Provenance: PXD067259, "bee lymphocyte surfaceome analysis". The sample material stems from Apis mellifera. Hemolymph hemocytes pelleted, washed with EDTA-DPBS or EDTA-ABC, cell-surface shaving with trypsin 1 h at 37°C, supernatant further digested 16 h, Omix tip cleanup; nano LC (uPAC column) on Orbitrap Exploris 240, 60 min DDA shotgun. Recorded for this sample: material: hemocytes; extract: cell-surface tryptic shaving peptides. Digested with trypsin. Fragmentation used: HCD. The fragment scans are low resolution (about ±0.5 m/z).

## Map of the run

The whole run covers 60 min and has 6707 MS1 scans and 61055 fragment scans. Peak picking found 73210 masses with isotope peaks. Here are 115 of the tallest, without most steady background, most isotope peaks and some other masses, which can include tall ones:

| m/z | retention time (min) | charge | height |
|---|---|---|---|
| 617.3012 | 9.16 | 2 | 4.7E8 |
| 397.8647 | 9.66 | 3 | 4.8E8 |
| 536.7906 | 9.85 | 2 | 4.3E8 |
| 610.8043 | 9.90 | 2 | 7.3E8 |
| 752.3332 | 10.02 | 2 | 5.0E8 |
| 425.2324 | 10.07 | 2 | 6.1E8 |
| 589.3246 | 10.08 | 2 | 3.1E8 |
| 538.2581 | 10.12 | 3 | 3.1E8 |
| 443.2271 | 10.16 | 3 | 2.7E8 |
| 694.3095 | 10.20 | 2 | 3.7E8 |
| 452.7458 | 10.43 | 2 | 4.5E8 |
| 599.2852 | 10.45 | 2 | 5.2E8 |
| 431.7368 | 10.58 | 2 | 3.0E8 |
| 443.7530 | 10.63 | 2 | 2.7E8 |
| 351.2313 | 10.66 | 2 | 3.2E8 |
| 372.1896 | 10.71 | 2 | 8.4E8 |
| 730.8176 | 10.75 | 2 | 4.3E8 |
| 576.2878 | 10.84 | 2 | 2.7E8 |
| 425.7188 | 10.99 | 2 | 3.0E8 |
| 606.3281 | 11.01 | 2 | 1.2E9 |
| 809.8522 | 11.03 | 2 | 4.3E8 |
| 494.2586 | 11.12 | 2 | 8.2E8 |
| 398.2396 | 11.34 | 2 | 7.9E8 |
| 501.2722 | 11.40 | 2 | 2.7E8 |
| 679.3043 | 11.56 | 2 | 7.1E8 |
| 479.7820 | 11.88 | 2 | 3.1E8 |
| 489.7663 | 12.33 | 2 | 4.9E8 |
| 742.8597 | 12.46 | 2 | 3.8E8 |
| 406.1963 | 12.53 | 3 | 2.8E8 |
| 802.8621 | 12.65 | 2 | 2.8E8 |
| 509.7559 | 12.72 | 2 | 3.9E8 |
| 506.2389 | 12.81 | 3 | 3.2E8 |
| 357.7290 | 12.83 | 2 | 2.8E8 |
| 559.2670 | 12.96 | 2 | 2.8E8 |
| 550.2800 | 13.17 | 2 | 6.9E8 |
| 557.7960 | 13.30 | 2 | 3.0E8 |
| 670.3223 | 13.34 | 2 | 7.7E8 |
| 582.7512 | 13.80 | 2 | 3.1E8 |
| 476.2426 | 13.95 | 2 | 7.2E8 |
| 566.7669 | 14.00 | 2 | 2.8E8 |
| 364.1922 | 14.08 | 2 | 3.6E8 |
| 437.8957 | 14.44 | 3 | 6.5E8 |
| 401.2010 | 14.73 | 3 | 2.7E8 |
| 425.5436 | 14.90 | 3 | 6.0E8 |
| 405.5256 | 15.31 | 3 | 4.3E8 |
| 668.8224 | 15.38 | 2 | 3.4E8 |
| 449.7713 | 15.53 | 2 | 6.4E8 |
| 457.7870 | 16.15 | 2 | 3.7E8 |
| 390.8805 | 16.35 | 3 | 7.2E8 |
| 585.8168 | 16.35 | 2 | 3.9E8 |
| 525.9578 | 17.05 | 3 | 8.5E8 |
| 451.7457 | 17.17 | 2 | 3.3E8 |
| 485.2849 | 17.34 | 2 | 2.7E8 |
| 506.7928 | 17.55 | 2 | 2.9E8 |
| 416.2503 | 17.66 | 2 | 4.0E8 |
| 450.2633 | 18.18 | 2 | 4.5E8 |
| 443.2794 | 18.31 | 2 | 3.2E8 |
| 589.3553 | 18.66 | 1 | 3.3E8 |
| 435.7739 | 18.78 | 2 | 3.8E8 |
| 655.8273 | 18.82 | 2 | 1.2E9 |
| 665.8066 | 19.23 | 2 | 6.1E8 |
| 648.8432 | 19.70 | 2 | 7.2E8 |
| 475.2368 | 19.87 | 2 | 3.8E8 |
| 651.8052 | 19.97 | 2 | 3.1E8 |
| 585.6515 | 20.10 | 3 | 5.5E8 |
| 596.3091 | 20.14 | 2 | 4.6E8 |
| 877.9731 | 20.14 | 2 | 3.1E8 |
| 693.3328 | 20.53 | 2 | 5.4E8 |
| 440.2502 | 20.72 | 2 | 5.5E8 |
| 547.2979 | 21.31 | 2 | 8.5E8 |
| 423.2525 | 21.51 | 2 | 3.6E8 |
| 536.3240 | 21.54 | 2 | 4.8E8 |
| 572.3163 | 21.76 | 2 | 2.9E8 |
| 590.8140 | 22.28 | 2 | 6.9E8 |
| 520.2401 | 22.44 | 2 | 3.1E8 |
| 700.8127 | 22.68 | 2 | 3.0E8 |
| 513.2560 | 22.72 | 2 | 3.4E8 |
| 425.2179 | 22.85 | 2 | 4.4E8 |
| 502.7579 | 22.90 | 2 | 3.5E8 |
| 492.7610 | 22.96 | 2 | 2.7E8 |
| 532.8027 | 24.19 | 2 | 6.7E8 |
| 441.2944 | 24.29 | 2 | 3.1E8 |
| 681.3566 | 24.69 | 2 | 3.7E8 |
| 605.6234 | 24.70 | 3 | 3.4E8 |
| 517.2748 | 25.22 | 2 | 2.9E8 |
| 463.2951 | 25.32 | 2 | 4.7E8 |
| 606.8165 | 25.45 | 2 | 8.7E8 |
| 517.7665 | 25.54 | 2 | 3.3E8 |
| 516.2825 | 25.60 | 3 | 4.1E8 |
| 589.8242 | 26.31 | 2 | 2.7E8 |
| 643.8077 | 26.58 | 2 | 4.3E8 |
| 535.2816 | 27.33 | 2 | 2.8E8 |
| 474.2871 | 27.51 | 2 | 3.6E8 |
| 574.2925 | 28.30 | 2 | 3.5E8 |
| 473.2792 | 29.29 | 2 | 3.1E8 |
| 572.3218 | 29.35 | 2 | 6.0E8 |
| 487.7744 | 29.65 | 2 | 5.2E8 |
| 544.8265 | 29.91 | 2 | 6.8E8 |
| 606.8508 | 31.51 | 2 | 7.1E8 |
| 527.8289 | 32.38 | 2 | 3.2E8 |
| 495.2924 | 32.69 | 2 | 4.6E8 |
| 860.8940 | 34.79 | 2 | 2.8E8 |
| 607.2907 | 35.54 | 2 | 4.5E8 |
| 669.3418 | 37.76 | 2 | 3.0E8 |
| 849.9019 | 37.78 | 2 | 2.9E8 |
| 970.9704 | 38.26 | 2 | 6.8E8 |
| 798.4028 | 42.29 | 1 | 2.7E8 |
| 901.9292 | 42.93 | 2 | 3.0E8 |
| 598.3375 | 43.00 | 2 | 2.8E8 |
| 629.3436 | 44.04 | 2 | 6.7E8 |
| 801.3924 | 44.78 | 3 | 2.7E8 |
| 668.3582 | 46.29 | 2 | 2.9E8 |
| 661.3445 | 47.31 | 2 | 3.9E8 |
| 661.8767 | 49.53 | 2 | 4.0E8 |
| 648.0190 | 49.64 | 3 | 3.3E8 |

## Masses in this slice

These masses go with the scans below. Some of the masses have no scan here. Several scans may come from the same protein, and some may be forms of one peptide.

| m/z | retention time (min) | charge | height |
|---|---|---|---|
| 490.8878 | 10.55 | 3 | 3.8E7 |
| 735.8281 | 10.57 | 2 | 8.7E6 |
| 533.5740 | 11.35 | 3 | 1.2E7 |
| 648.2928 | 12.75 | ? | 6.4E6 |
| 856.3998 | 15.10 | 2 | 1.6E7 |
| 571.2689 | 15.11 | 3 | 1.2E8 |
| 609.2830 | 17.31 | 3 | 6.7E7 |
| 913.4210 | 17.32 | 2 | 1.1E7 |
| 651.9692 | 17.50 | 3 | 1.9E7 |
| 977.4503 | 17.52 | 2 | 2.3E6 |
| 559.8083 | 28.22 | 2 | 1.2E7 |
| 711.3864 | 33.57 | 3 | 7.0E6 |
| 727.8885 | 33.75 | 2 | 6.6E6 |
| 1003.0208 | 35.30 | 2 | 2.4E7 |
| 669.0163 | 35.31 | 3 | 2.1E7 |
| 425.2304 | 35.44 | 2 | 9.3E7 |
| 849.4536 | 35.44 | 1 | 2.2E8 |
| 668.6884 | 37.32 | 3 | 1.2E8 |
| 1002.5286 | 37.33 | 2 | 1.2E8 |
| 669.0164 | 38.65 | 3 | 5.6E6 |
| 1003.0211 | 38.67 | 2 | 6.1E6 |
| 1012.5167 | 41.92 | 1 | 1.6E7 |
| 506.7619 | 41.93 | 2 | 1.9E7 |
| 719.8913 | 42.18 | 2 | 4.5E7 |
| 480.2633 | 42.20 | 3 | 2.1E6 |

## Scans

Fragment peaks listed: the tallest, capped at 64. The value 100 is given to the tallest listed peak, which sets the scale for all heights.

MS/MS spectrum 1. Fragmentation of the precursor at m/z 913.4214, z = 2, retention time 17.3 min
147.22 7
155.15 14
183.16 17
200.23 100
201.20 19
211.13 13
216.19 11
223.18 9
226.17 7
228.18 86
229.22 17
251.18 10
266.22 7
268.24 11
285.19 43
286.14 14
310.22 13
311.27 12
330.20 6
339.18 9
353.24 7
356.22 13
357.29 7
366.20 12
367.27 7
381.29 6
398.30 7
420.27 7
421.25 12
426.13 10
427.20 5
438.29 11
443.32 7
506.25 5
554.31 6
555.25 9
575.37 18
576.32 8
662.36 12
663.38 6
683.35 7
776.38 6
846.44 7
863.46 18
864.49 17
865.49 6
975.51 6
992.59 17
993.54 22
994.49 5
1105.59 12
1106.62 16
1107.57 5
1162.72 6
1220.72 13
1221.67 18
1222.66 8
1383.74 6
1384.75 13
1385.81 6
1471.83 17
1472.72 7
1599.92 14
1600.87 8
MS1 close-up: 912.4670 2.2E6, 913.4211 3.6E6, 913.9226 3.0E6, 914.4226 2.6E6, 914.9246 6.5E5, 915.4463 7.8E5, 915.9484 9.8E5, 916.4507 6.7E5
Ranking:
1. NLGASYDIESNSHQYK: 99%
Source protein: Hexamerin 110 (Hex110, A0A7M6UMR7)
Explained peaks: 147.22 [y1], 200.23 [a2], 211.13 [b2-NH3], 228.18 [b2], 268.24 [b3-NH3], 285.19 [b3], 310.22 [y2], 339.18 [b4-NH3], 356.22 [b4], 420.27 [y3-H2O], 421.25 [y3-NH3], 426.13 [b5-NH3], 438.29 [y3], 443.32 [b5], 575.37 [y4], 576.32 [y4 iso1], 662.36 [y5], 663.38 [y5 iso1], 683.35 [y11-H2O^2], 776.38 [y6], 846.44 [y7-NH3], 863.46 [y7], 975.51 [y8-NH3], 992.59 [y8], 1105.59 [y9], 1220.72 [y10], 1383.74 [y11]

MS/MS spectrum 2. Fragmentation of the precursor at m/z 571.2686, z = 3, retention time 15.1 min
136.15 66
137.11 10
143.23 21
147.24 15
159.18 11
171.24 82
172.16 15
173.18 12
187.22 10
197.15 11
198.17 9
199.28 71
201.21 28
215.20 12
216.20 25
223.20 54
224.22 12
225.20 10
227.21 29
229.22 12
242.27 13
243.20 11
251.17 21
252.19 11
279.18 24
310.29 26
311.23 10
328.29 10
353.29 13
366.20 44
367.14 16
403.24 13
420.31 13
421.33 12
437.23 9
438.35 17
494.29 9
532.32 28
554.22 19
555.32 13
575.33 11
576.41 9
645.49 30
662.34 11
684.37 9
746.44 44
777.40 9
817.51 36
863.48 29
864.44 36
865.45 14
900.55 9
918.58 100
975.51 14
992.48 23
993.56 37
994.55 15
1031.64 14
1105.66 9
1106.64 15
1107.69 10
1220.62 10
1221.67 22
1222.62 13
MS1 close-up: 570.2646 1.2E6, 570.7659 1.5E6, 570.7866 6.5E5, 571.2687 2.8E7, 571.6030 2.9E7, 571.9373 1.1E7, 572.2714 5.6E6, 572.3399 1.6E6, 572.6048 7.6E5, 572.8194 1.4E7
Compared with scan 1, the neutral mass is about 114.04 Da lighter. Shared peaks include that scan's y2, y3, y4, y5, y7, y8, y9 and y10. Shifted by that mass: that scan's b3 to 171.24 (b2 here), b4 to 242.27 (b3 here).
Ranking:
1. LGASYDIESNSHQYK: 99%
Source protein: Hexamerin 110 (Hex110, A0A7M6UMR7)
Explained peaks: 136.15 [immonium Y], 143.23 [a2], 147.24 [y1], 171.24 [b2], 242.27 [b3], 310.29 [y2], 420.31 [y3-H2O], 438.35 [y3], 575.33 [y4], 662.34 [y5], 863.48 [y7], 975.51 [y8-NH3], 992.48 [y8], 1105.66 [y9], 1220.62 [y10]

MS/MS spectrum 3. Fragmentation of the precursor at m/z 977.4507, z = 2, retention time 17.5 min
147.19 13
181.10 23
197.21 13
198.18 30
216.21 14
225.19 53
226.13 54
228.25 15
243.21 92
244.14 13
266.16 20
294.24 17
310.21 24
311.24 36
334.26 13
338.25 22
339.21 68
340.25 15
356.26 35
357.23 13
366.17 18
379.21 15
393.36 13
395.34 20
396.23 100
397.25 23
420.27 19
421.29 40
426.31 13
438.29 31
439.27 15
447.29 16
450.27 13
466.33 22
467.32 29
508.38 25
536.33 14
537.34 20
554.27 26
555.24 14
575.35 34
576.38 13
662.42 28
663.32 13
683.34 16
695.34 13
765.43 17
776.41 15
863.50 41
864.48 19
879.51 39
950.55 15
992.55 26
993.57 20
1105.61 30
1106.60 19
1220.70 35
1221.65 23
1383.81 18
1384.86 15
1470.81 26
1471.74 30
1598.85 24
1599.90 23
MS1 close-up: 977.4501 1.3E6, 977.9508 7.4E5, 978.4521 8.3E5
Compared with scan 1, this peptide measures about 128.06 Da heavier. Shared peaks include scan 1's y4, y5, y6, y7, y8, y9, y10 and y11. Shifted by that mass: scan 1's b2 to 356.26 (b3 here).
Ranking:
1. QNLGASYDIESNSHQYK: 99%
Source protein: Hexamerin 110 (Hex110, A0A7M6UMR7)
Explained peaks: 147.19 [y1], 225.19 [b2-H2O], 226.13 [b2-NH3], 243.21 [b2], 310.21 [y2], 338.25 [b3-H2O], 339.21 [b3-NH3], 356.26 [b3], 395.34 [b4-H2O], 396.23 [b4-NH3], 397.25 [b4-NH3 iso1], 420.27 [y3-H2O], 421.29 [y3-NH3], 438.29 [y3], 466.33 [b5-H2O], 467.32 [b5-NH3], 554.27 [b6-NH3], 575.35 [y4], 576.38 [y4 iso1], 662.42 [y5], 663.32 [y5 iso1], 776.41 [y6], 863.50 [y7], 864.48 [y7 iso1], 992.55 [y8], 993.57 [y8 iso1], 1105.61 [y9], 1106.60 [y9 iso1], 1220.70 [y10], 1221.65 [y10 iso1], 1383.81 [y11], 1384.86 [y11 iso1], 1470.81 [y12], 1471.74 [y12 iso1], 1598.85 [y14], 1599.90 [y14 iso1]

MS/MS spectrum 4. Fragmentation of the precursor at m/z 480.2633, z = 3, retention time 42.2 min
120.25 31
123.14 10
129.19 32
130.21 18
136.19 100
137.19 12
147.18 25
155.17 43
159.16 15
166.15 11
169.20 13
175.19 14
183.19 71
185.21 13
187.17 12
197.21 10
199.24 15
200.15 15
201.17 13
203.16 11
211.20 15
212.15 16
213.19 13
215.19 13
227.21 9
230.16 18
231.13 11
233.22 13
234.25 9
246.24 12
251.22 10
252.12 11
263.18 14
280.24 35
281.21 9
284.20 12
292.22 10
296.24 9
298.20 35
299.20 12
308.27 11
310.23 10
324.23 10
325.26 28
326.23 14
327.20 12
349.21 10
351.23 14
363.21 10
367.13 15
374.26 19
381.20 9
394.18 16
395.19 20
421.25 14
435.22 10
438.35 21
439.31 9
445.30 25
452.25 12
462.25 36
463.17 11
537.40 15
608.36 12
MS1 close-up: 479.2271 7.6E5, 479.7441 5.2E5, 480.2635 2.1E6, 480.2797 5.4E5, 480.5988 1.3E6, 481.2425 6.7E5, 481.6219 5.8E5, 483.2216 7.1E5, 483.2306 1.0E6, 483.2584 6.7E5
Ranking:
1. NPIIVMYYAGAVK: 99%
Source protein: Hexamerin 110 (Hex110, A0A7M6UMR7)
Explained peaks: 129.19 [y1-H2O], 136.19 [immonium Y], 147.18 [y1], 212.15 [b2], 246.24 [y2], 325.26 [b3], 374.26 [y4], 421.25 [b4-NH3], 438.35 [b4], 445.30 [y5], 537.40 [b5], 608.36 [y6]

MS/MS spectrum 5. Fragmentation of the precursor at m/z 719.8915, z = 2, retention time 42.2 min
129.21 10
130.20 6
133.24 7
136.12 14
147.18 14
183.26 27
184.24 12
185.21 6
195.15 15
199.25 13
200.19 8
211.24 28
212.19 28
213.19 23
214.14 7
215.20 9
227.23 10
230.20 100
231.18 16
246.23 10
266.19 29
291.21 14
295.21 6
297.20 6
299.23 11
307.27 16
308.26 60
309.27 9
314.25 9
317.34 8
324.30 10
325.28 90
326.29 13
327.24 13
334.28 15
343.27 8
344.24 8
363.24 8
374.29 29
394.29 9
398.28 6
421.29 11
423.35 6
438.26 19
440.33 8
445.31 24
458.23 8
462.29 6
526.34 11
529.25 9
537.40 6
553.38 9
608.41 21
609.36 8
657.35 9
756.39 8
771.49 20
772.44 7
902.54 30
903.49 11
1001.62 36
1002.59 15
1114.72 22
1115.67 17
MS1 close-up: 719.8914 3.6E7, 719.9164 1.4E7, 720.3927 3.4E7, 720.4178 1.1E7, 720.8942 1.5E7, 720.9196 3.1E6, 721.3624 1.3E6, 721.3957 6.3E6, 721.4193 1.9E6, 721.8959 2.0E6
Same neutral mass as scan 4, in a different charge state and at about the same time. Recurring here: scan 4's b3, b4, b5, y1, y2, y4, y5 and y6.
Ranking:
1. NPIIVMYYAGAVK: 99%
Source protein: Hexamerin 110 (Hex110, A0A7M6UMR7)
Explained peaks: 129.21 [y1-H2O], 136.12 [immonium Y], 147.18 [y1], 195.15 [b2-NH3], 212.19 [b2], 246.23 [y2], 297.20 [a3], 299.23 [y3-H2O], 307.27 [b3-H2O], 308.26 [b3-NH3], 317.34 [y3], 325.28 [b3], 374.29 [y4], 421.29 [b4-NH3], 438.26 [b4], 445.31 [y5], 537.40 [b5], 608.41 [y6], 609.36 [y6 iso1], 771.49 [y7], 772.44 [y7 iso1], 902.54 [y8], 903.49 [y8 iso1], 1001.62 [y9], 1002.59 [y9 iso1], 1114.72 [y10], 1115.67 [y10 iso1]

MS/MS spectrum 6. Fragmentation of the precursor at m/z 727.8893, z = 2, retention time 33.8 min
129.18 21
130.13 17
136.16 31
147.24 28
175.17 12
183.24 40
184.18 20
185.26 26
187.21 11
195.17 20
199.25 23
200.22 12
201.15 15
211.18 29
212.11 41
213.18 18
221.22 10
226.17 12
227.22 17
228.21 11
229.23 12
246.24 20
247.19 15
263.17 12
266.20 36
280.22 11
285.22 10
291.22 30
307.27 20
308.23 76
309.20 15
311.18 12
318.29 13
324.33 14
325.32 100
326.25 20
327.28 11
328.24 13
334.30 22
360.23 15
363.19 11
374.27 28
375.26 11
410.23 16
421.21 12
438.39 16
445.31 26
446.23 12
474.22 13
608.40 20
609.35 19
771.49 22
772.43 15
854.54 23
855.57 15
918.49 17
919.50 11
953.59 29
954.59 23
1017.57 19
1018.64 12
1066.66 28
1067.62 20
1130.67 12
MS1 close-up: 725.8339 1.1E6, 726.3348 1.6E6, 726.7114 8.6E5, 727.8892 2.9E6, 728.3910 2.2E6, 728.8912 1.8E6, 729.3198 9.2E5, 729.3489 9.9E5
Relative to scan 5, the neutral mass is about 16.00 Da heavier. Recurring here: that scan's b3, b4, y1, y2, y4, y5, y6 and y7. Moved by the same mass: scan 5's y8 to 918.49, y9 to 1017.57, y10 to 1130.67.
Ranking:
1. NPIIVM(+15.99)YYAGAVK: 99%
Source protein: Hexamerin 110 (Hex110, A0A7M6UMR7)
Explained peaks: 129.18 [y1-H2O], 136.16 [immonium Y], 147.24 [y1], 195.17 [b2-NH3], 212.11 [b2], 229.23 [y2-NH3], 246.24 [y2], 307.27 [b3-H2O], 308.23 [b3-NH3], 325.32 [b3], 374.27 [y4], 421.21 [b4-NH3], 438.39 [b4], 445.31 [y5], 608.40 [y6], 771.49 [y7], 918.49 [y8], 919.50 [y8 iso1], 1017.57 [y9], 1018.64 [y9 iso1], 1130.67 [y10]

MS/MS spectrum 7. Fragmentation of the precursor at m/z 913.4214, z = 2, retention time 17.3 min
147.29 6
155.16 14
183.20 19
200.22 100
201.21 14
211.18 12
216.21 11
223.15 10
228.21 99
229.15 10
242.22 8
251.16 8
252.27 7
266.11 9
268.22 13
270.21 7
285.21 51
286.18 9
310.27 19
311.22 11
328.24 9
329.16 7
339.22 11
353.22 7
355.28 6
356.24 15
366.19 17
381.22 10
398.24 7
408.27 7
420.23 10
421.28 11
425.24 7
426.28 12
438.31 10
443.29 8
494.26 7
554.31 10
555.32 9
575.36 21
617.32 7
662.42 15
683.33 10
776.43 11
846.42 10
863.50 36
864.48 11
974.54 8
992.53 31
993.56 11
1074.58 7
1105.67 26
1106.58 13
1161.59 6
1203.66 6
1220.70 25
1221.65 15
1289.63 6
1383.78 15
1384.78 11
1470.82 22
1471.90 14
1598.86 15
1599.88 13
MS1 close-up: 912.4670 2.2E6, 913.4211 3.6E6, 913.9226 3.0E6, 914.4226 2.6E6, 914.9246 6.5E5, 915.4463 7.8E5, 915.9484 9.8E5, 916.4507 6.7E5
Same precursor as scan 1 and at about the same time. Shared peaks include that scan's y4, y5, y6, y7, y8, y9, y10 and y11.
Ranking:
1. NLGASYDIESNSHQYK: 99%
Source protein: Hexamerin 110 (Hex110, A0A7M6UMR7)
Explained peaks: 147.29 [y1], 200.22 [a2], 211.18 [b2-NH3], 228.21 [b2], 268.22 [b3-NH3], 285.21 [b3], 310.27 [y2], 328.24 [a4], 339.22 [b4-NH3], 356.24 [b4], 420.23 [y3-H2O], 421.28 [y3-NH3], 425.24 [b5-H2O], 426.28 [b5-NH3], 438.31 [y3], 443.29 [b5], 575.36 [y4], 662.42 [y5], 776.43 [y6], 846.42 [y7-NH3], 863.50 [y7], 864.48 [y7 iso1], 974.54 [y8-H2O], 992.53 [y8], 993.56 [y8 iso1], 1105.67 [y9], 1106.58 [y9 iso1], 1203.66 [y10-NH3], 1220.70 [y10], 1221.65 [y10 iso1], 1383.78 [y11], 1384.78 [y11 iso1], 1470.82 [y12], 1471.90 [y12 iso1], 1598.86 [y14], 1599.88 [y14 iso1]

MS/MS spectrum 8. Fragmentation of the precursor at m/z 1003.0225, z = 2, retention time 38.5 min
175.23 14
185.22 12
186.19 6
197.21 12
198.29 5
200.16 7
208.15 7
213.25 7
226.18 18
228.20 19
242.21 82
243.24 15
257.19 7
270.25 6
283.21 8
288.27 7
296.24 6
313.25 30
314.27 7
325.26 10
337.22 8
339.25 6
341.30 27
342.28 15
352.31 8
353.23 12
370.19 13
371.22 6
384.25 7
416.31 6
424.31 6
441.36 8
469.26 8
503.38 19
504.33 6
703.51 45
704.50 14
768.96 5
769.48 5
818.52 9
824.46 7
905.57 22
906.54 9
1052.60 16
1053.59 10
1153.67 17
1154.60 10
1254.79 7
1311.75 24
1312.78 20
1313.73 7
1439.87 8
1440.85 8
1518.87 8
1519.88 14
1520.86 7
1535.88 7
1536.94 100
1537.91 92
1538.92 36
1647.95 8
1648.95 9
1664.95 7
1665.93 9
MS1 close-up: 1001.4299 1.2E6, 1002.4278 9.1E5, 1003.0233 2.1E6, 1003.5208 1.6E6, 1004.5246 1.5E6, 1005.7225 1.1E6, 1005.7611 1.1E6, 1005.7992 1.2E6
Ranking:
1. AGLVQPQGTTFSN(+0.98)SISQLR: 95%
Source protein: Hexamerin 110 (Hex110, A0A7M6UMR7)
Explained peaks: 175.23 [y1], 242.21 [b3], 270.25 [y2-H2O], 288.27 [y2], 313.25 [a4], 341.30 [b4], 416.31 [y3], 441.36 [a5], 469.26 [b5], 503.38 [y4], 504.33 [y4 iso1], 703.51 [y6], 704.50 [y6 iso1], 768.96 [y14^2], 818.52 [y7], 905.57 [y8], 906.54 [y8 iso1], 1052.60 [y9], 1053.59 [y9 iso1], 1153.67 [y10], 1154.60 [y10 iso1], 1254.79 [y11], 1311.75 [y12], 1312.78 [y12 iso1], 1439.87 [y13], 1440.85 [y13 iso1], 1518.87 [y14-H2O], 1519.88 [y14-NH3], 1520.86 [y14-NH3 iso1], 1536.94 [y14], 1537.91 [y14 iso1], 1647.95 [y15-NH3], 1648.95 [y15-NH3 iso1], 1664.95 [y15]

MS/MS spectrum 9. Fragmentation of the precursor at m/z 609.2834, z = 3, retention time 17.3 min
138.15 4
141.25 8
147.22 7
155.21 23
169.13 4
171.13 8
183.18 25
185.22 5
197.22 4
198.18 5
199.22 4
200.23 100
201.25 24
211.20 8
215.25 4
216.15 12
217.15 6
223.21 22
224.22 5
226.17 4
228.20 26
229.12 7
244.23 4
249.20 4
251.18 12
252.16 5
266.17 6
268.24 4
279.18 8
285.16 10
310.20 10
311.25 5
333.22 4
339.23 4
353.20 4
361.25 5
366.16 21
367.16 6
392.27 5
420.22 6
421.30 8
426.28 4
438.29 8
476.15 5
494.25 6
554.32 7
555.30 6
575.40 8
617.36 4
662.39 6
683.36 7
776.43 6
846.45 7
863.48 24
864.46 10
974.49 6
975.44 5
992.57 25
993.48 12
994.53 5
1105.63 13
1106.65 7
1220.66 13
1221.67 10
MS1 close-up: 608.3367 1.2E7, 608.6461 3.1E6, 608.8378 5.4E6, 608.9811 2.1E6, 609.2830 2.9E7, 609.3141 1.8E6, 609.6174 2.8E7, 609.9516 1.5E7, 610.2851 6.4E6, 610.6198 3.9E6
The same neutral mass as scan 1, at another charge and at about the same time. The peaks in common include scan 1's y3, y4, y5, y6, y7, y8, y9 and y10.
Ranking:
1. NLGASYDIESNSHQYK: 99%
Source protein: Hexamerin 110 (Hex110, A0A7M6UMR7)
Explained peaks: 147.22 [y1], 200.23 [a2], 211.20 [b2-NH3], 228.20 [b2], 268.24 [b3-NH3], 285.16 [b3], 310.20 [y2], 339.23 [b4-NH3], 421.30 [y3-NH3], 426.28 [b5-NH3], 438.29 [y3], 575.40 [y4], 617.36 [b12-H2O^2], 662.39 [y5], 776.43 [y6], 846.45 [y7-NH3], 863.48 [y7], 864.46 [y7 iso1], 974.49 [y8-H2O], 992.57 [y8], 993.48 [y8 iso1], 1105.63 [y9], 1106.65 [y9 iso1], 1220.66 [y10], 1221.67 [y10 iso1]

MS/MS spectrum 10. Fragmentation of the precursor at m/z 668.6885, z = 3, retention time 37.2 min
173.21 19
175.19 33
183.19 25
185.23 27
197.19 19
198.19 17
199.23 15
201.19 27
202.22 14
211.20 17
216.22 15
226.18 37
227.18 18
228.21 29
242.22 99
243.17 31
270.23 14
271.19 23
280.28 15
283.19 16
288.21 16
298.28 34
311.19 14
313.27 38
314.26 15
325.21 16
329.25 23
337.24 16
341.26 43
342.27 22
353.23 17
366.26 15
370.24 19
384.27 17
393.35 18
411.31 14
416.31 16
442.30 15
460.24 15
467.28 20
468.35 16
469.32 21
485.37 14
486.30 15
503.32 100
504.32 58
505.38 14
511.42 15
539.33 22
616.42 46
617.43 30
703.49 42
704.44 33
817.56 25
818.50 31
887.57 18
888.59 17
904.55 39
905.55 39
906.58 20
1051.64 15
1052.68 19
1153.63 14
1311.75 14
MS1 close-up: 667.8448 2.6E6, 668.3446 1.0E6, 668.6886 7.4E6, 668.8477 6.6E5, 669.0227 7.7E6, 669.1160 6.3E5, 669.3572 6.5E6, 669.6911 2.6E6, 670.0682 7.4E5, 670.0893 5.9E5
Compared with scan 8, this peptide measures about 0.99 Da lighter. Recurring here: that scan's b3, b4, b5, y1, y2, y3, y4 and y6.
Ranking:
1. AGLVQPQGTTFSNSISQLR: 99%
Source protein: Hexamerin 110 (Hex110, A0A7M6UMR7)
Explained peaks: 175.19 [y1], 242.22 [b3], 270.23 [y2-H2O], 271.19 [y2-NH3], 288.21 [y2], 313.27 [a4], 341.26 [b4], 416.31 [y3], 469.32 [b5], 485.37 [y4-H2O], 486.30 [y4-NH3], 503.32 [y4], 616.42 [y5], 703.49 [y6], 817.56 [y7], 904.55 [y8], 1051.64 [y9]

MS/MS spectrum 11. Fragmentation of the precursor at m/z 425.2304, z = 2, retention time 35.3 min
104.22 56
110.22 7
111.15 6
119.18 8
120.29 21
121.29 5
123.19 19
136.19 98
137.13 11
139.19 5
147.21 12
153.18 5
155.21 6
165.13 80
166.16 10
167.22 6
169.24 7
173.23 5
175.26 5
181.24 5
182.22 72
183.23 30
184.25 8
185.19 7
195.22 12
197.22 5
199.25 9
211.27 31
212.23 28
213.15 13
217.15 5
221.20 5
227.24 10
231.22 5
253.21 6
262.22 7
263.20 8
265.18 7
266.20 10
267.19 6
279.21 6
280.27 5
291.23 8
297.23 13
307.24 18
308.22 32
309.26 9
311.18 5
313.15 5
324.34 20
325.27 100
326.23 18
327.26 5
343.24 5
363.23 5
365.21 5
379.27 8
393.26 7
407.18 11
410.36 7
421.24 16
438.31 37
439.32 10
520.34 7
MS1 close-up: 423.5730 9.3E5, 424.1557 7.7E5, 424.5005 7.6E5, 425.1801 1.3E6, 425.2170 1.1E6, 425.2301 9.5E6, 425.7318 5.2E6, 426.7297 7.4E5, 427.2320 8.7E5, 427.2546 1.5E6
Against scan 5, the neutral mass is about 589.32 Da lighter. Recurring here: scan 5's b3 and b4. Moved by the same mass: that scan's y7 to 182.22 (y1 here), y8 to 313.15 (y2 here).
Ranking:
1. NPIIVMY: 98%
Source protein: Hexamerin 110 (Hex110, A0A7M6UMR7)
Explained peaks: 104.22 [immonium M], 136.19 [immonium Y], 182.22 [y1], 195.22 [b2-NH3], 297.23 [a3], 307.24 [b3-H2O], 308.22 [b3-NH3], 313.15 [y2], 325.27 [b3], 421.24 [b4-NH3], 438.31 [b4], 439.32 [b4 iso1]

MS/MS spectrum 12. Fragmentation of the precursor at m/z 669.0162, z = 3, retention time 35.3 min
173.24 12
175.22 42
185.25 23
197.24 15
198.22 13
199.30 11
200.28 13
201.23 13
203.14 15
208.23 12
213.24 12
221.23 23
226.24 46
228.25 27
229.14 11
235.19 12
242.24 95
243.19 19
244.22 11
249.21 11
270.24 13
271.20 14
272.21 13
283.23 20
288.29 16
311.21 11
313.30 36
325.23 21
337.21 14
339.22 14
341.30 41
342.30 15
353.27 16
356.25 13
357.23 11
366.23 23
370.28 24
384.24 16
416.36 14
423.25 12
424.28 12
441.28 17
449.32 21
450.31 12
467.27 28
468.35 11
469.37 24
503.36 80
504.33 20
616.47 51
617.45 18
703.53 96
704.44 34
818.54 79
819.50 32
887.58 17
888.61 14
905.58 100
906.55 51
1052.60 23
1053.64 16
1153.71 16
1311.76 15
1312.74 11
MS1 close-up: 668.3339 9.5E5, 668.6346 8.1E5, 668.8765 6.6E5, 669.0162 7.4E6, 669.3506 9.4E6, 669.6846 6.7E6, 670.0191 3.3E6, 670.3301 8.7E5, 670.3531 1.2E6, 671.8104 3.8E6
Same neutral mass as scan 8, at another charge, but 3 min earlier. Shared peaks include that scan's y3, y4, y6, y7, y8, y9, y10 and y12.
Ranking:
1. AGLVQPQGTTFSN(+0.98)SISQLR: 95%
Source protein: Hexamerin 110 (Hex110, A0A7M6UMR7)
Explained peaks: 175.22 [y1], 242.24 [b3], 270.24 [y2-H2O], 288.29 [y2], 313.30 [a4], 341.30 [b4], 416.36 [y3], 469.37 [b5], 503.36 [y4], 504.33 [y4 iso1], 616.47 [y5], 617.45 [y5 iso1], 703.53 [y6], 704.44 [y6 iso1], 818.54 [y7], 819.50 [y7 iso1], 887.58 [y8-H2O], 905.58 [y8], 906.55 [y8 iso1], 1052.60 [y9], 1053.64 [y9 iso1], 1153.71 [y10], 1311.76 [y12], 1312.74 [y12 iso1]

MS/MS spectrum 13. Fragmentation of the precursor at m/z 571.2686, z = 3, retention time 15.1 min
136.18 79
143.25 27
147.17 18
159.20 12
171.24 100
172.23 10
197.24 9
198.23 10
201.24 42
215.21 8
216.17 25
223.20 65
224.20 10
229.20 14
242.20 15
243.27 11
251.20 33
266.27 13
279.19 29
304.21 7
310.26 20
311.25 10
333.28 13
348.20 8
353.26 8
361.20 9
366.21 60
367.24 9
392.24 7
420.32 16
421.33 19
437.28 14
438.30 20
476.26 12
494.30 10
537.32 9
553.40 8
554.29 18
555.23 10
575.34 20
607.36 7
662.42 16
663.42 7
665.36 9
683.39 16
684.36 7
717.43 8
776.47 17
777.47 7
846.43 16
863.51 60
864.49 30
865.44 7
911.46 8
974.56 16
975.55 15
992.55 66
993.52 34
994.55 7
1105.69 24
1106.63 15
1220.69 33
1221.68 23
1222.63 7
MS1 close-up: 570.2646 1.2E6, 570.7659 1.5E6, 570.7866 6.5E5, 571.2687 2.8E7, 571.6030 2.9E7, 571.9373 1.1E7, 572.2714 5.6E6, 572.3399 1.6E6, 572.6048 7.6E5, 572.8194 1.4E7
Same precursor as scan 2 and at about the same time. Recurring here: that scan's y2, y3, y4, y5, y7, y8, y9 and y10.
Ranking:
1. LGASYDIESNSHQYK: 99%
Source protein: Hexamerin 110 (Hex110, A0A7M6UMR7)
Explained peaks: 136.18 [immonium Y], 143.25 [a2], 147.17 [y1], 171.24 [b2], 242.20 [b3], 304.21 [b6^2], 310.26 [y2], 420.32 [y3-H2O], 421.33 [y3-NH3], 438.30 [y3], 553.40 [y9^2], 575.34 [y4], 607.36 [b6], 662.42 [y5], 663.42 [y5 iso1], 683.39 [y11-H2O^2], 776.47 [y6], 777.47 [y6 iso1], 846.43 [y7-NH3], 863.51 [y7], 864.49 [y7 iso1], 974.56 [y8-H2O], 992.55 [y8], 993.52 [y8 iso1], 1105.69 [y9], 1106.63 [y9 iso1], 1220.69 [y10], 1221.68 [y10 iso1]

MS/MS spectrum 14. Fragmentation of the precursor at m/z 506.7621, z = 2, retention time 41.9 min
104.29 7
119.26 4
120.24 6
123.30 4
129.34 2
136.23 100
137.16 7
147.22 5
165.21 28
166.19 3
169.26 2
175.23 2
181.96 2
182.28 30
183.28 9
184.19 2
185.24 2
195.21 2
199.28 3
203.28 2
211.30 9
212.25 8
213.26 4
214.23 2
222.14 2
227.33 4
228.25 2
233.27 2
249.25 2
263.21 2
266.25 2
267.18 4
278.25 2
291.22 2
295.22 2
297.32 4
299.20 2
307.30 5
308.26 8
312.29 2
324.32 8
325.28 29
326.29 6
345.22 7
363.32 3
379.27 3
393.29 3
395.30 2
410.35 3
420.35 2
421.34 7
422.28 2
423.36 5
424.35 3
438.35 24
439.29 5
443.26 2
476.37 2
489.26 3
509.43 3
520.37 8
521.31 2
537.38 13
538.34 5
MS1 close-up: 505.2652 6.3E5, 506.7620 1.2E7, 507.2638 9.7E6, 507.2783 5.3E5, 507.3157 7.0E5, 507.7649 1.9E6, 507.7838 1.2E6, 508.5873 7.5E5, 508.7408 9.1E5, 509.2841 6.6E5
Compared with scan 11, this peptide measures about 163.06 Da heavier. Recurring here: scan 11's b3, b4 and y1. Shifted by that mass: scan 11's y2 to 476.37 (y3 here).
Ranking:
1. NPIIVMYY: 99%
Source protein: Hexamerin 110 (Hex110, A0A7M6UMR7)
Explained peaks: 136.23 [immonium Y], 182.28 [y1], 195.21 [b2-NH3], 297.32 [a3], 307.30 [b3-H2O], 308.26 [b3-NH3], 325.28 [b3], 345.22 [y2], 421.34 [b4-NH3], 422.28 [b4-NH3 iso1], 438.35 [b4], 439.29 [b4 iso1], 476.37 [y3], 520.37 [b5-NH3], 521.31 [b5-NH3 iso1], 537.38 [b5], 538.34 [b5 iso1]

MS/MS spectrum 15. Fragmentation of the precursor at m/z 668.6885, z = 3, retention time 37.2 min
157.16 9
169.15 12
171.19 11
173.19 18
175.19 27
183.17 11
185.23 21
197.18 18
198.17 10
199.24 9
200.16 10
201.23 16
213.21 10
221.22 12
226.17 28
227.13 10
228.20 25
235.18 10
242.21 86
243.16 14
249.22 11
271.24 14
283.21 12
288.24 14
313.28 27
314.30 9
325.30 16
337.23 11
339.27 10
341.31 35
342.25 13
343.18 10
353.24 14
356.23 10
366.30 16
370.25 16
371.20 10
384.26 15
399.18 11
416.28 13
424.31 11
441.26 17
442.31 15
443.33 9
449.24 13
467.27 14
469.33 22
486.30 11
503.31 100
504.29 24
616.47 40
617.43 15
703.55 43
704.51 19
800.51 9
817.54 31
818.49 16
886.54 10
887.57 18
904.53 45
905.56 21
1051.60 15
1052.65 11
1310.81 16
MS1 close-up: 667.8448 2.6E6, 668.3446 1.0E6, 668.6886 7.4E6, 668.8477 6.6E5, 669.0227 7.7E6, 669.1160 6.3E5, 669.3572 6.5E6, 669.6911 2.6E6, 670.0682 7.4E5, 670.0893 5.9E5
The same precursor as scan 10 and at about the same time. The peaks in common include scan 10's y2, y3, y4, y5, y6, y7, y8 and y9.
Ranking:
1. AGLVQPQGTTFSNSISQLR: 99%
Source protein: Hexamerin 110 (Hex110, A0A7M6UMR7)
Explained peaks: 157.16 [y1-H2O], 175.19 [y1], 242.21 [b3], 271.24 [y2-NH3], 288.24 [y2], 313.28 [a4], 341.31 [b4], 416.28 [y3], 469.33 [b5], 486.30 [y4-NH3], 503.31 [y4], 504.29 [y4 iso1], 616.47 [y5], 617.43 [y5 iso1], 703.55 [y6], 704.51 [y6 iso1], 800.51 [y7-NH3], 817.54 [y7], 818.49 [y7 iso1], 886.54 [y8-H2O], 887.57 [y8-NH3], 904.53 [y8], 905.56 [y8 iso1], 1051.60 [y9], 1052.65 [y9 iso1], 1310.81 [y12]

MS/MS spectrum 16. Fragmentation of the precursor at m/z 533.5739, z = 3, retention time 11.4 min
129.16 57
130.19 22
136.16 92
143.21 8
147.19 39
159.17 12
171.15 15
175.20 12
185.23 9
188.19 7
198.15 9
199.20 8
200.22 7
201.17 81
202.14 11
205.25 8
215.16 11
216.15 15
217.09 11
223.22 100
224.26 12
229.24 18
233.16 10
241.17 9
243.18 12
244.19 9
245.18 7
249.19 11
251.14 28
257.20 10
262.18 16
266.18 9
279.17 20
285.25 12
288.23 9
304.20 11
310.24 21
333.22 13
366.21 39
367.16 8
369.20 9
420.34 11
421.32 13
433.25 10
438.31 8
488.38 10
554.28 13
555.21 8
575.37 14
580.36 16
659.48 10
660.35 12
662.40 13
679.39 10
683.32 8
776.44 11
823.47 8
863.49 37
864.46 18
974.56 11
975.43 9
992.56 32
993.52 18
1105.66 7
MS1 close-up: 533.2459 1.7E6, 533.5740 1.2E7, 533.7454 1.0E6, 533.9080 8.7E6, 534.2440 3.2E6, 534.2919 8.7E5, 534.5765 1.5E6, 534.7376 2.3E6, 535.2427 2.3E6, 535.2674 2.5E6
Compared with scan 2, this peptide measures about 113.08 Da lighter. Recurring here: that scan's y1, y2, y3, y4, y5, y7, y8 and y9. Shifted by that mass: scan 2's b3 to 129.16 (b2 here).
Ranking:
1. GASYDIESNSHQYK: 99%
Source protein: Hexamerin 110 (Hex110, A0A7M6UMR7)
Explained peaks: 129.16 [b2], 136.16 [immonium Y], 147.19 [y1], 188.19 [a3], 198.15 [b3-H2O], 216.15 [b3], 288.23 [y4^2], 310.24 [y2], 421.32 [y3-NH3], 438.31 [y3], 575.37 [y4], 662.40 [y5], 683.32 [y11-H2O^2], 776.44 [y6], 823.47 [b8], 863.49 [y7], 864.46 [y7 iso1], 992.56 [y8], 993.52 [y8 iso1], 1105.66 [y9]

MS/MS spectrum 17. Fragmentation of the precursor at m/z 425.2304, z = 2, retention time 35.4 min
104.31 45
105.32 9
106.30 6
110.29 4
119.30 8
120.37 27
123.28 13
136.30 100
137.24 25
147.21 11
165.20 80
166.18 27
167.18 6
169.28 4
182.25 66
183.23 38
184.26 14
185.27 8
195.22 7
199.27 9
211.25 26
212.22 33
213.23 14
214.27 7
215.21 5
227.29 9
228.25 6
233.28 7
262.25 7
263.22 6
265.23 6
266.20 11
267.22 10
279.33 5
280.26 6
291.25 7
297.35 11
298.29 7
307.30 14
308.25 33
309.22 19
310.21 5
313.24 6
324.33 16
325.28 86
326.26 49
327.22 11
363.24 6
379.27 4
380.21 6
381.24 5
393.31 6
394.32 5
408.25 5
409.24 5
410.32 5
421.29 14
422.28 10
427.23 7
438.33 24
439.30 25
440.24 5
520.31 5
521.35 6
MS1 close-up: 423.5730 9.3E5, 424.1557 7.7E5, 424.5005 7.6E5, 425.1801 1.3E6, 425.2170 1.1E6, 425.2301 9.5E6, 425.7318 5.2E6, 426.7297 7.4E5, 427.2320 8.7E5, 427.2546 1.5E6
Same precursor as scan 11 and at about the same time. Shared peaks include that scan's b3, b4, y1 and y2.
Ranking:
1. NPIIVMY: 98%
Source protein: Hexamerin 110 (Hex110, A0A7M6UMR7)
Explained peaks: 104.31 [immonium M], 136.30 [immonium Y], 182.25 [y1], 195.22 [b2-NH3], 212.22 [b2], 297.35 [a3], 307.30 [b3-H2O], 308.25 [b3-NH3], 313.24 [y2], 325.28 [b3], 421.29 [b4-NH3], 438.33 [b4], 520.31 [b5-NH3]

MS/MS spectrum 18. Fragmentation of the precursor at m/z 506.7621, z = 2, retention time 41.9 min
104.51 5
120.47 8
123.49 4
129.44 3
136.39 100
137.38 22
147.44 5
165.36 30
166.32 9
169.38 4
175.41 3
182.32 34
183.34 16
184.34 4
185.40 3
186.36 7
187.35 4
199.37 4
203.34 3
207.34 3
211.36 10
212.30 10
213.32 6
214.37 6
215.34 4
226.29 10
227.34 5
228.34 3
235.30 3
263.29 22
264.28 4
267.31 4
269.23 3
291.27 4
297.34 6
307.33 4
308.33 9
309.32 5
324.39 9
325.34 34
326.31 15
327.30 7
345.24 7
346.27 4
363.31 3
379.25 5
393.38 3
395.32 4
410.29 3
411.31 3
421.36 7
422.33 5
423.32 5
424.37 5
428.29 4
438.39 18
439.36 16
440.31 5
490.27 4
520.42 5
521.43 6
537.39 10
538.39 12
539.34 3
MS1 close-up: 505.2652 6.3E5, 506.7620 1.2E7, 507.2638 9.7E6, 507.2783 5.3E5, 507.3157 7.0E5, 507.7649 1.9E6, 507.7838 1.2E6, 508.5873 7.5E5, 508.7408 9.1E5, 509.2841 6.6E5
The same precursor as scan 14 and at about the same time. Shared peaks include that scan's b3, b4, b5, y1 and y2.
Ranking:
1. NPIIVMYY: 99%
Source protein: Hexamerin 110 (Hex110, A0A7M6UMR7)
Explained peaks: 136.39 [immonium Y], 182.32 [y1], 297.34 [a3], 307.33 [b3-H2O], 308.33 [b3-NH3], 325.34 [b3], 345.24 [y2], 421.36 [b4-NH3], 438.39 [b4], 520.42 [b5-NH3], 537.39 [b5]

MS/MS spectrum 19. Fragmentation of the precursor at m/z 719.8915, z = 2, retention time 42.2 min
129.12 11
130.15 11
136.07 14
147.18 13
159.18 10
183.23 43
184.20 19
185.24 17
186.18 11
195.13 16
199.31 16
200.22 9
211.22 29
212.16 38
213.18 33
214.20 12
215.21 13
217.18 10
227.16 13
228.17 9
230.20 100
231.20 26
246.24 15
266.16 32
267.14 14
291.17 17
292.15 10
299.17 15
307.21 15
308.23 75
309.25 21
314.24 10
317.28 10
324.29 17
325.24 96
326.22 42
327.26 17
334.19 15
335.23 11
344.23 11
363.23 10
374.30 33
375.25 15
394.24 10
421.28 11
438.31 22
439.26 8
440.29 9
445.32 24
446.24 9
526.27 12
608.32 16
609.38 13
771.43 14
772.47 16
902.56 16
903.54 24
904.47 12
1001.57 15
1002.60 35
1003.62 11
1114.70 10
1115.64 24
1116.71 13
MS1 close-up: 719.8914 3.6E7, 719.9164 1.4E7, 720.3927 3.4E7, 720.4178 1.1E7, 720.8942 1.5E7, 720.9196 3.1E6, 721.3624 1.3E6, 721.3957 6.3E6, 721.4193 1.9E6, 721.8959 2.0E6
The same precursor as scan 5 and at about the same time. The peaks in common include scan 5's y3, y4, y5, y6, y7, y8, y9 and y10.
Ranking:
1. NPIIVMYYAGAVK: 99%
Source protein: Hexamerin 110 (Hex110, A0A7M6UMR7)
Explained peaks: 129.12 [y1-H2O], 130.15 [y1-NH3], 136.07 [immonium Y], 147.18 [y1], 195.13 [b2-NH3], 212.16 [b2], 246.24 [y2], 299.17 [y3-H2O], 307.21 [b3-H2O], 308.23 [b3-NH3], 317.28 [y3], 325.24 [b3], 374.30 [y4], 421.28 [b4-NH3], 438.31 [b4], 439.26 [b4 iso1], 445.32 [y5], 446.24 [y5 iso1], 608.32 [y6], 771.43 [y7], 902.56 [y8], 1001.57 [y9], 1114.70 [y10]

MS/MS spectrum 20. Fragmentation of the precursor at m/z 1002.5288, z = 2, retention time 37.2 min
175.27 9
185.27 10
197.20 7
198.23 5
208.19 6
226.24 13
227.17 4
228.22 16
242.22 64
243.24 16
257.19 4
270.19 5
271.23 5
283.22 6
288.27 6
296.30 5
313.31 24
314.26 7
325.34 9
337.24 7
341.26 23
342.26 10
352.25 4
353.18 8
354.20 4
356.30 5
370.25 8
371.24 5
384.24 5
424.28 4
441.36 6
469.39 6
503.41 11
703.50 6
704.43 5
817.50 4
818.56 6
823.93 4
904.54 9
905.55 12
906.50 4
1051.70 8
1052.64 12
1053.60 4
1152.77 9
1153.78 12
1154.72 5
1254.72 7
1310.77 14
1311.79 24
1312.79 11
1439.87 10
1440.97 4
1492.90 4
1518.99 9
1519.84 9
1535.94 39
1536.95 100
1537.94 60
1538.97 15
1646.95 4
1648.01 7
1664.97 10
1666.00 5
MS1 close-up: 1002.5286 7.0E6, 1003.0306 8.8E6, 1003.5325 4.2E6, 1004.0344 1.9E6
The same neutral mass as scan 10, in a different charge state and at about the same time. Recurring here: that scan's b5, y1, y2, y4, y6, y7, y8 and y9.
Ranking:
1. AGLVQPQGTTFSNSISQLR: 99%
Source protein: Hexamerin 110 (Hex110, A0A7M6UMR7)
Explained peaks: 175.27 [y1], 242.22 [b3], 270.19 [y2-H2O], 288.27 [y2], 313.31 [a4], 341.26 [b4], 441.36 [a5], 469.39 [b5], 503.41 [y4], 703.50 [y6], 817.50 [y7], 904.54 [y8], 1051.70 [y9], 1152.77 [y10], 1310.77 [y12], 1535.94 [y14], 1646.95 [y15-NH3]

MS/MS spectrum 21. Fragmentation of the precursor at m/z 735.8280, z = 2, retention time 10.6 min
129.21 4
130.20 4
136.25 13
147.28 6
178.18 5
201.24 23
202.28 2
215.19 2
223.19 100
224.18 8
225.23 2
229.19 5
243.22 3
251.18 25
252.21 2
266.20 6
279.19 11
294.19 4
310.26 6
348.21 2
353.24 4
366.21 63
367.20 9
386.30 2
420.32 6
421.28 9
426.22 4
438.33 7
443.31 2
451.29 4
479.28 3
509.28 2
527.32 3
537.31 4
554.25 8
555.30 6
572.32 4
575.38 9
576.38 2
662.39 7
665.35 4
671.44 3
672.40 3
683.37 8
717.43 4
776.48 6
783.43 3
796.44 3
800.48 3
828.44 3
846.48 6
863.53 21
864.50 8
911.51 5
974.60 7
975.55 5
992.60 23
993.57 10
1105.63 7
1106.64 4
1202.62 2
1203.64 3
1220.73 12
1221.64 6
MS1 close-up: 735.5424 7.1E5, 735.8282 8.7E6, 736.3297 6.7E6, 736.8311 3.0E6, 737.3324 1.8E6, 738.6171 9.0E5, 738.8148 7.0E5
Against scan 16, the neutral mass is about 128.06 Da lighter. Shared peaks include scan 16's y2, y3, y4, y5, y6, y7, y8 and y9.
Ranking:
1. SYDIESNSHQYK: 99%
Source protein: Hexamerin 110 (Hex110, A0A7M6UMR7)
Explained peaks: 129.21 [y1-H2O], 130.20 [y1-NH3], 136.25 [immonium Y], 147.28 [y1], 223.19 [a2], 251.18 [b2], 310.26 [y2], 348.21 [b3-H2O], 366.21 [b3], 367.20 [b3 iso1], 420.32 [y3-H2O], 421.28 [y3-NH3], 438.33 [y3], 451.29 [a4], 479.28 [b4], 575.38 [y4], 576.38 [y4 iso1], 662.39 [y5], 776.48 [y6], 846.48 [y7-NH3], 863.53 [y7], 864.50 [y7 iso1], 974.60 [y8-H2O], 992.60 [y8], 993.57 [y8 iso1], 1105.63 [y9], 1106.64 [y9 iso1], 1202.62 [y10-H2O], 1203.64 [y10-NH3], 1220.73 [y10], 1221.64 [y10 iso1]

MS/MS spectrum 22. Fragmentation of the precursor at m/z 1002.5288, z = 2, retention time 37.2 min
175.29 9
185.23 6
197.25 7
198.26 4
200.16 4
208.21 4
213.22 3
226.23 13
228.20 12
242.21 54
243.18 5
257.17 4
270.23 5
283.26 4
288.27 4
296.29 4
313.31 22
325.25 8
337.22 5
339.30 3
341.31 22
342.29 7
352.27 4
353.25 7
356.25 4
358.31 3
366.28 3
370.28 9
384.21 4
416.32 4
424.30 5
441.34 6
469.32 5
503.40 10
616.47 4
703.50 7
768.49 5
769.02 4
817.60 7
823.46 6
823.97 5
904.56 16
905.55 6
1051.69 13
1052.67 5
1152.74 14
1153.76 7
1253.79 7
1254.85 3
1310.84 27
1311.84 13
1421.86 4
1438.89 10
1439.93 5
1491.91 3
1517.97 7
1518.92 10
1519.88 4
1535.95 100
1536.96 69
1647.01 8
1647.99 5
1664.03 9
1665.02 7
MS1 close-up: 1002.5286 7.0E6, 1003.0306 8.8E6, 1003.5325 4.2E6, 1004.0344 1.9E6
Same precursor as scan 20 and at about the same time. The peaks in common include scan 20's y4, y6, y7, y8, y9, y10, y12 and y14.
Ranking:
1. AGLVQPQGTTFSNSISQLR: 99%
Source protein: Hexamerin 110 (Hex110, A0A7M6UMR7)
Explained peaks: 175.29 [y1], 242.21 [b3], 270.23 [y2-H2O], 288.27 [y2], 313.31 [a4], 341.31 [b4], 416.32 [y3], 441.34 [a5], 469.32 [b5], 503.40 [y4], 616.47 [y5], 703.50 [y6], 768.49 [y14^2], 817.60 [y7], 904.56 [y8], 905.55 [y8 iso1], 1051.69 [y9], 1052.67 [y9 iso1], 1152.74 [y10], 1153.76 [y10 iso1], 1253.79 [y11], 1254.85 [y11 iso1], 1310.84 [y12], 1311.84 [y12 iso1], 1421.86 [y13-NH3], 1438.89 [y13], 1439.93 [y13 iso1], 1517.97 [y14-H2O], 1518.92 [y14-NH3], 1519.88 [y14-NH3 iso1], 1535.95 [y14], 1536.96 [y14 iso1], 1647.01 [y15-NH3], 1647.99 [y15-NH3 iso1], 1664.03 [y15], 1665.02 [y15 iso1]

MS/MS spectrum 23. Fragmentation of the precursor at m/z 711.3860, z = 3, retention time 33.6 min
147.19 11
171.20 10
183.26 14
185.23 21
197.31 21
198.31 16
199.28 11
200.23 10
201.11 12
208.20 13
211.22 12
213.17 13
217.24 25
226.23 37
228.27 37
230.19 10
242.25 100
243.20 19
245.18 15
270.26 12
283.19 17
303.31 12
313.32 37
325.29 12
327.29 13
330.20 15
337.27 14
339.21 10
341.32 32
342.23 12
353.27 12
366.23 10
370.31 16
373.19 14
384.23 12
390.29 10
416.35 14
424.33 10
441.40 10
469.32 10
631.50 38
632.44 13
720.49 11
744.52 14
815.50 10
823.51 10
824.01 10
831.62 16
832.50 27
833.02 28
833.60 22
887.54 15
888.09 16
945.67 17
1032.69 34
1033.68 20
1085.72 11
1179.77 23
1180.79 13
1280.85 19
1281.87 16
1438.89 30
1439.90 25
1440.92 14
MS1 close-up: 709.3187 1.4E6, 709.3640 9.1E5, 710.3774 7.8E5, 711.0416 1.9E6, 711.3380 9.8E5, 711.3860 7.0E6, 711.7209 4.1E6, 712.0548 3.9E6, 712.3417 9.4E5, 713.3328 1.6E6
Relative to scan 10, this peptide measures about 128.09 Da heavier. Shared peaks include that scan's b3, b4 and b5. Moved by the same mass: scan 10's y1 to 303.31 (y2 here), y2 to 416.35 (y3 here), y4 to 631.50 (y5 here), y5 to 744.52 (y6 here), y6 to 831.62 (y7 here).
Ranking:
1. AGLVQPQGTTFSNSISQLRK: 99%
Source protein: Hexamerin 110 (Hex110, A0A7M6UMR7)
Explained peaks: 147.19 [y1], 242.25 [b3], 303.31 [y2], 313.32 [a4], 341.32 [b4], 416.35 [y3], 441.40 [a5], 469.32 [b5], 631.50 [y5], 632.44 [y5 iso1], 744.52 [y6], 823.51 [y15-H2O^2], 831.62 [y7], 832.50 [y15^2], 887.54 [y16-H2O^2], 945.67 [y8], 1032.69 [y9], 1033.68 [y9 iso1], 1179.77 [y10], 1180.79 [y10 iso1], 1280.85 [y11], 1281.87 [y11 iso1], 1438.89 [y13], 1439.90 [y13 iso1]

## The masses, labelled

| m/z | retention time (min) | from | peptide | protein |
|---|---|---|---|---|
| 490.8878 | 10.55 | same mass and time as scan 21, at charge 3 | SYDIESNSHQYK | Hex110 |
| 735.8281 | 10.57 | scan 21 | SYDIESNSHQYK | Hex110 |
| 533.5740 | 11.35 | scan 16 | GASYDIESNSHQYK | Hex110 |
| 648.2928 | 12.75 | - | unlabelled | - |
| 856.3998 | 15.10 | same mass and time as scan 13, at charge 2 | LGASYDIESNSHQYK | Hex110 |
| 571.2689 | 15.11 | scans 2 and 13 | LGASYDIESNSHQYK | Hex110 |
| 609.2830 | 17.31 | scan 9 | NLGASYDIESNSHQYK | Hex110 |
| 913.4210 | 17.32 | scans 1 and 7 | NLGASYDIESNSHQYK | Hex110 |
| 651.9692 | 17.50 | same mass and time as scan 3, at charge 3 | QNLGASYDIESNSHQYK | Hex110 |
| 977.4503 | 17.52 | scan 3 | QNLGASYDIESNSHQYK | Hex110 |
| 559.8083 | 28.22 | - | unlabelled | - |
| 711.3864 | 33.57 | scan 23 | AGLVQPQGTTFSNSISQLRK | Hex110 |
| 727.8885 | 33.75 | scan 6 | NPIIVM(+15.99)YYAGAVK | Hex110 |
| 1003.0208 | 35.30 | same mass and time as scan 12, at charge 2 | AGLVQPQGTTFSN(+0.98)SISQLR | Hex110 |
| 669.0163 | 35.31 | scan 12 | AGLVQPQGTTFSN(+0.98)SISQLR | Hex110 |
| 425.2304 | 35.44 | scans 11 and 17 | NPIIVMY | Hex110 |
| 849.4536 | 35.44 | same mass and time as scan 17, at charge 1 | NPIIVMY | Hex110 |
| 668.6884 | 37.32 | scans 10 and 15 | AGLVQPQGTTFSNSISQLR | Hex110 |
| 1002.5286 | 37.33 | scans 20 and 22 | AGLVQPQGTTFSNSISQLR | Hex110 |
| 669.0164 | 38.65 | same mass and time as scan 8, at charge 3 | AGLVQPQGTTFSN(+0.98)SISQLR | Hex110 |
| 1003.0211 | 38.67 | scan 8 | AGLVQPQGTTFSN(+0.98)SISQLR | Hex110 |
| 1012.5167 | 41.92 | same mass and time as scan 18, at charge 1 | NPIIVMYY | Hex110 |
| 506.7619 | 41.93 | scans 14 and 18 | NPIIVMYY | Hex110 |
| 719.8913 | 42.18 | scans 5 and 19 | NPIIVMYYAGAVK | Hex110 |
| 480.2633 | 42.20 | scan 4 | NPIIVMYYAGAVK | Hex110 |

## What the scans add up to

- Scans 1, 2, 3, 4, 5, 6, 7, 8, 9, 10, 11, 12, 13, 14, 15, 16, 17, 18, 19, 20, 21, 22 and 23: 10 peptides of Hexamerin 110 (Hex110, A0A7M6UMR7). These scans cover residues 53-102 of its 1010 residues.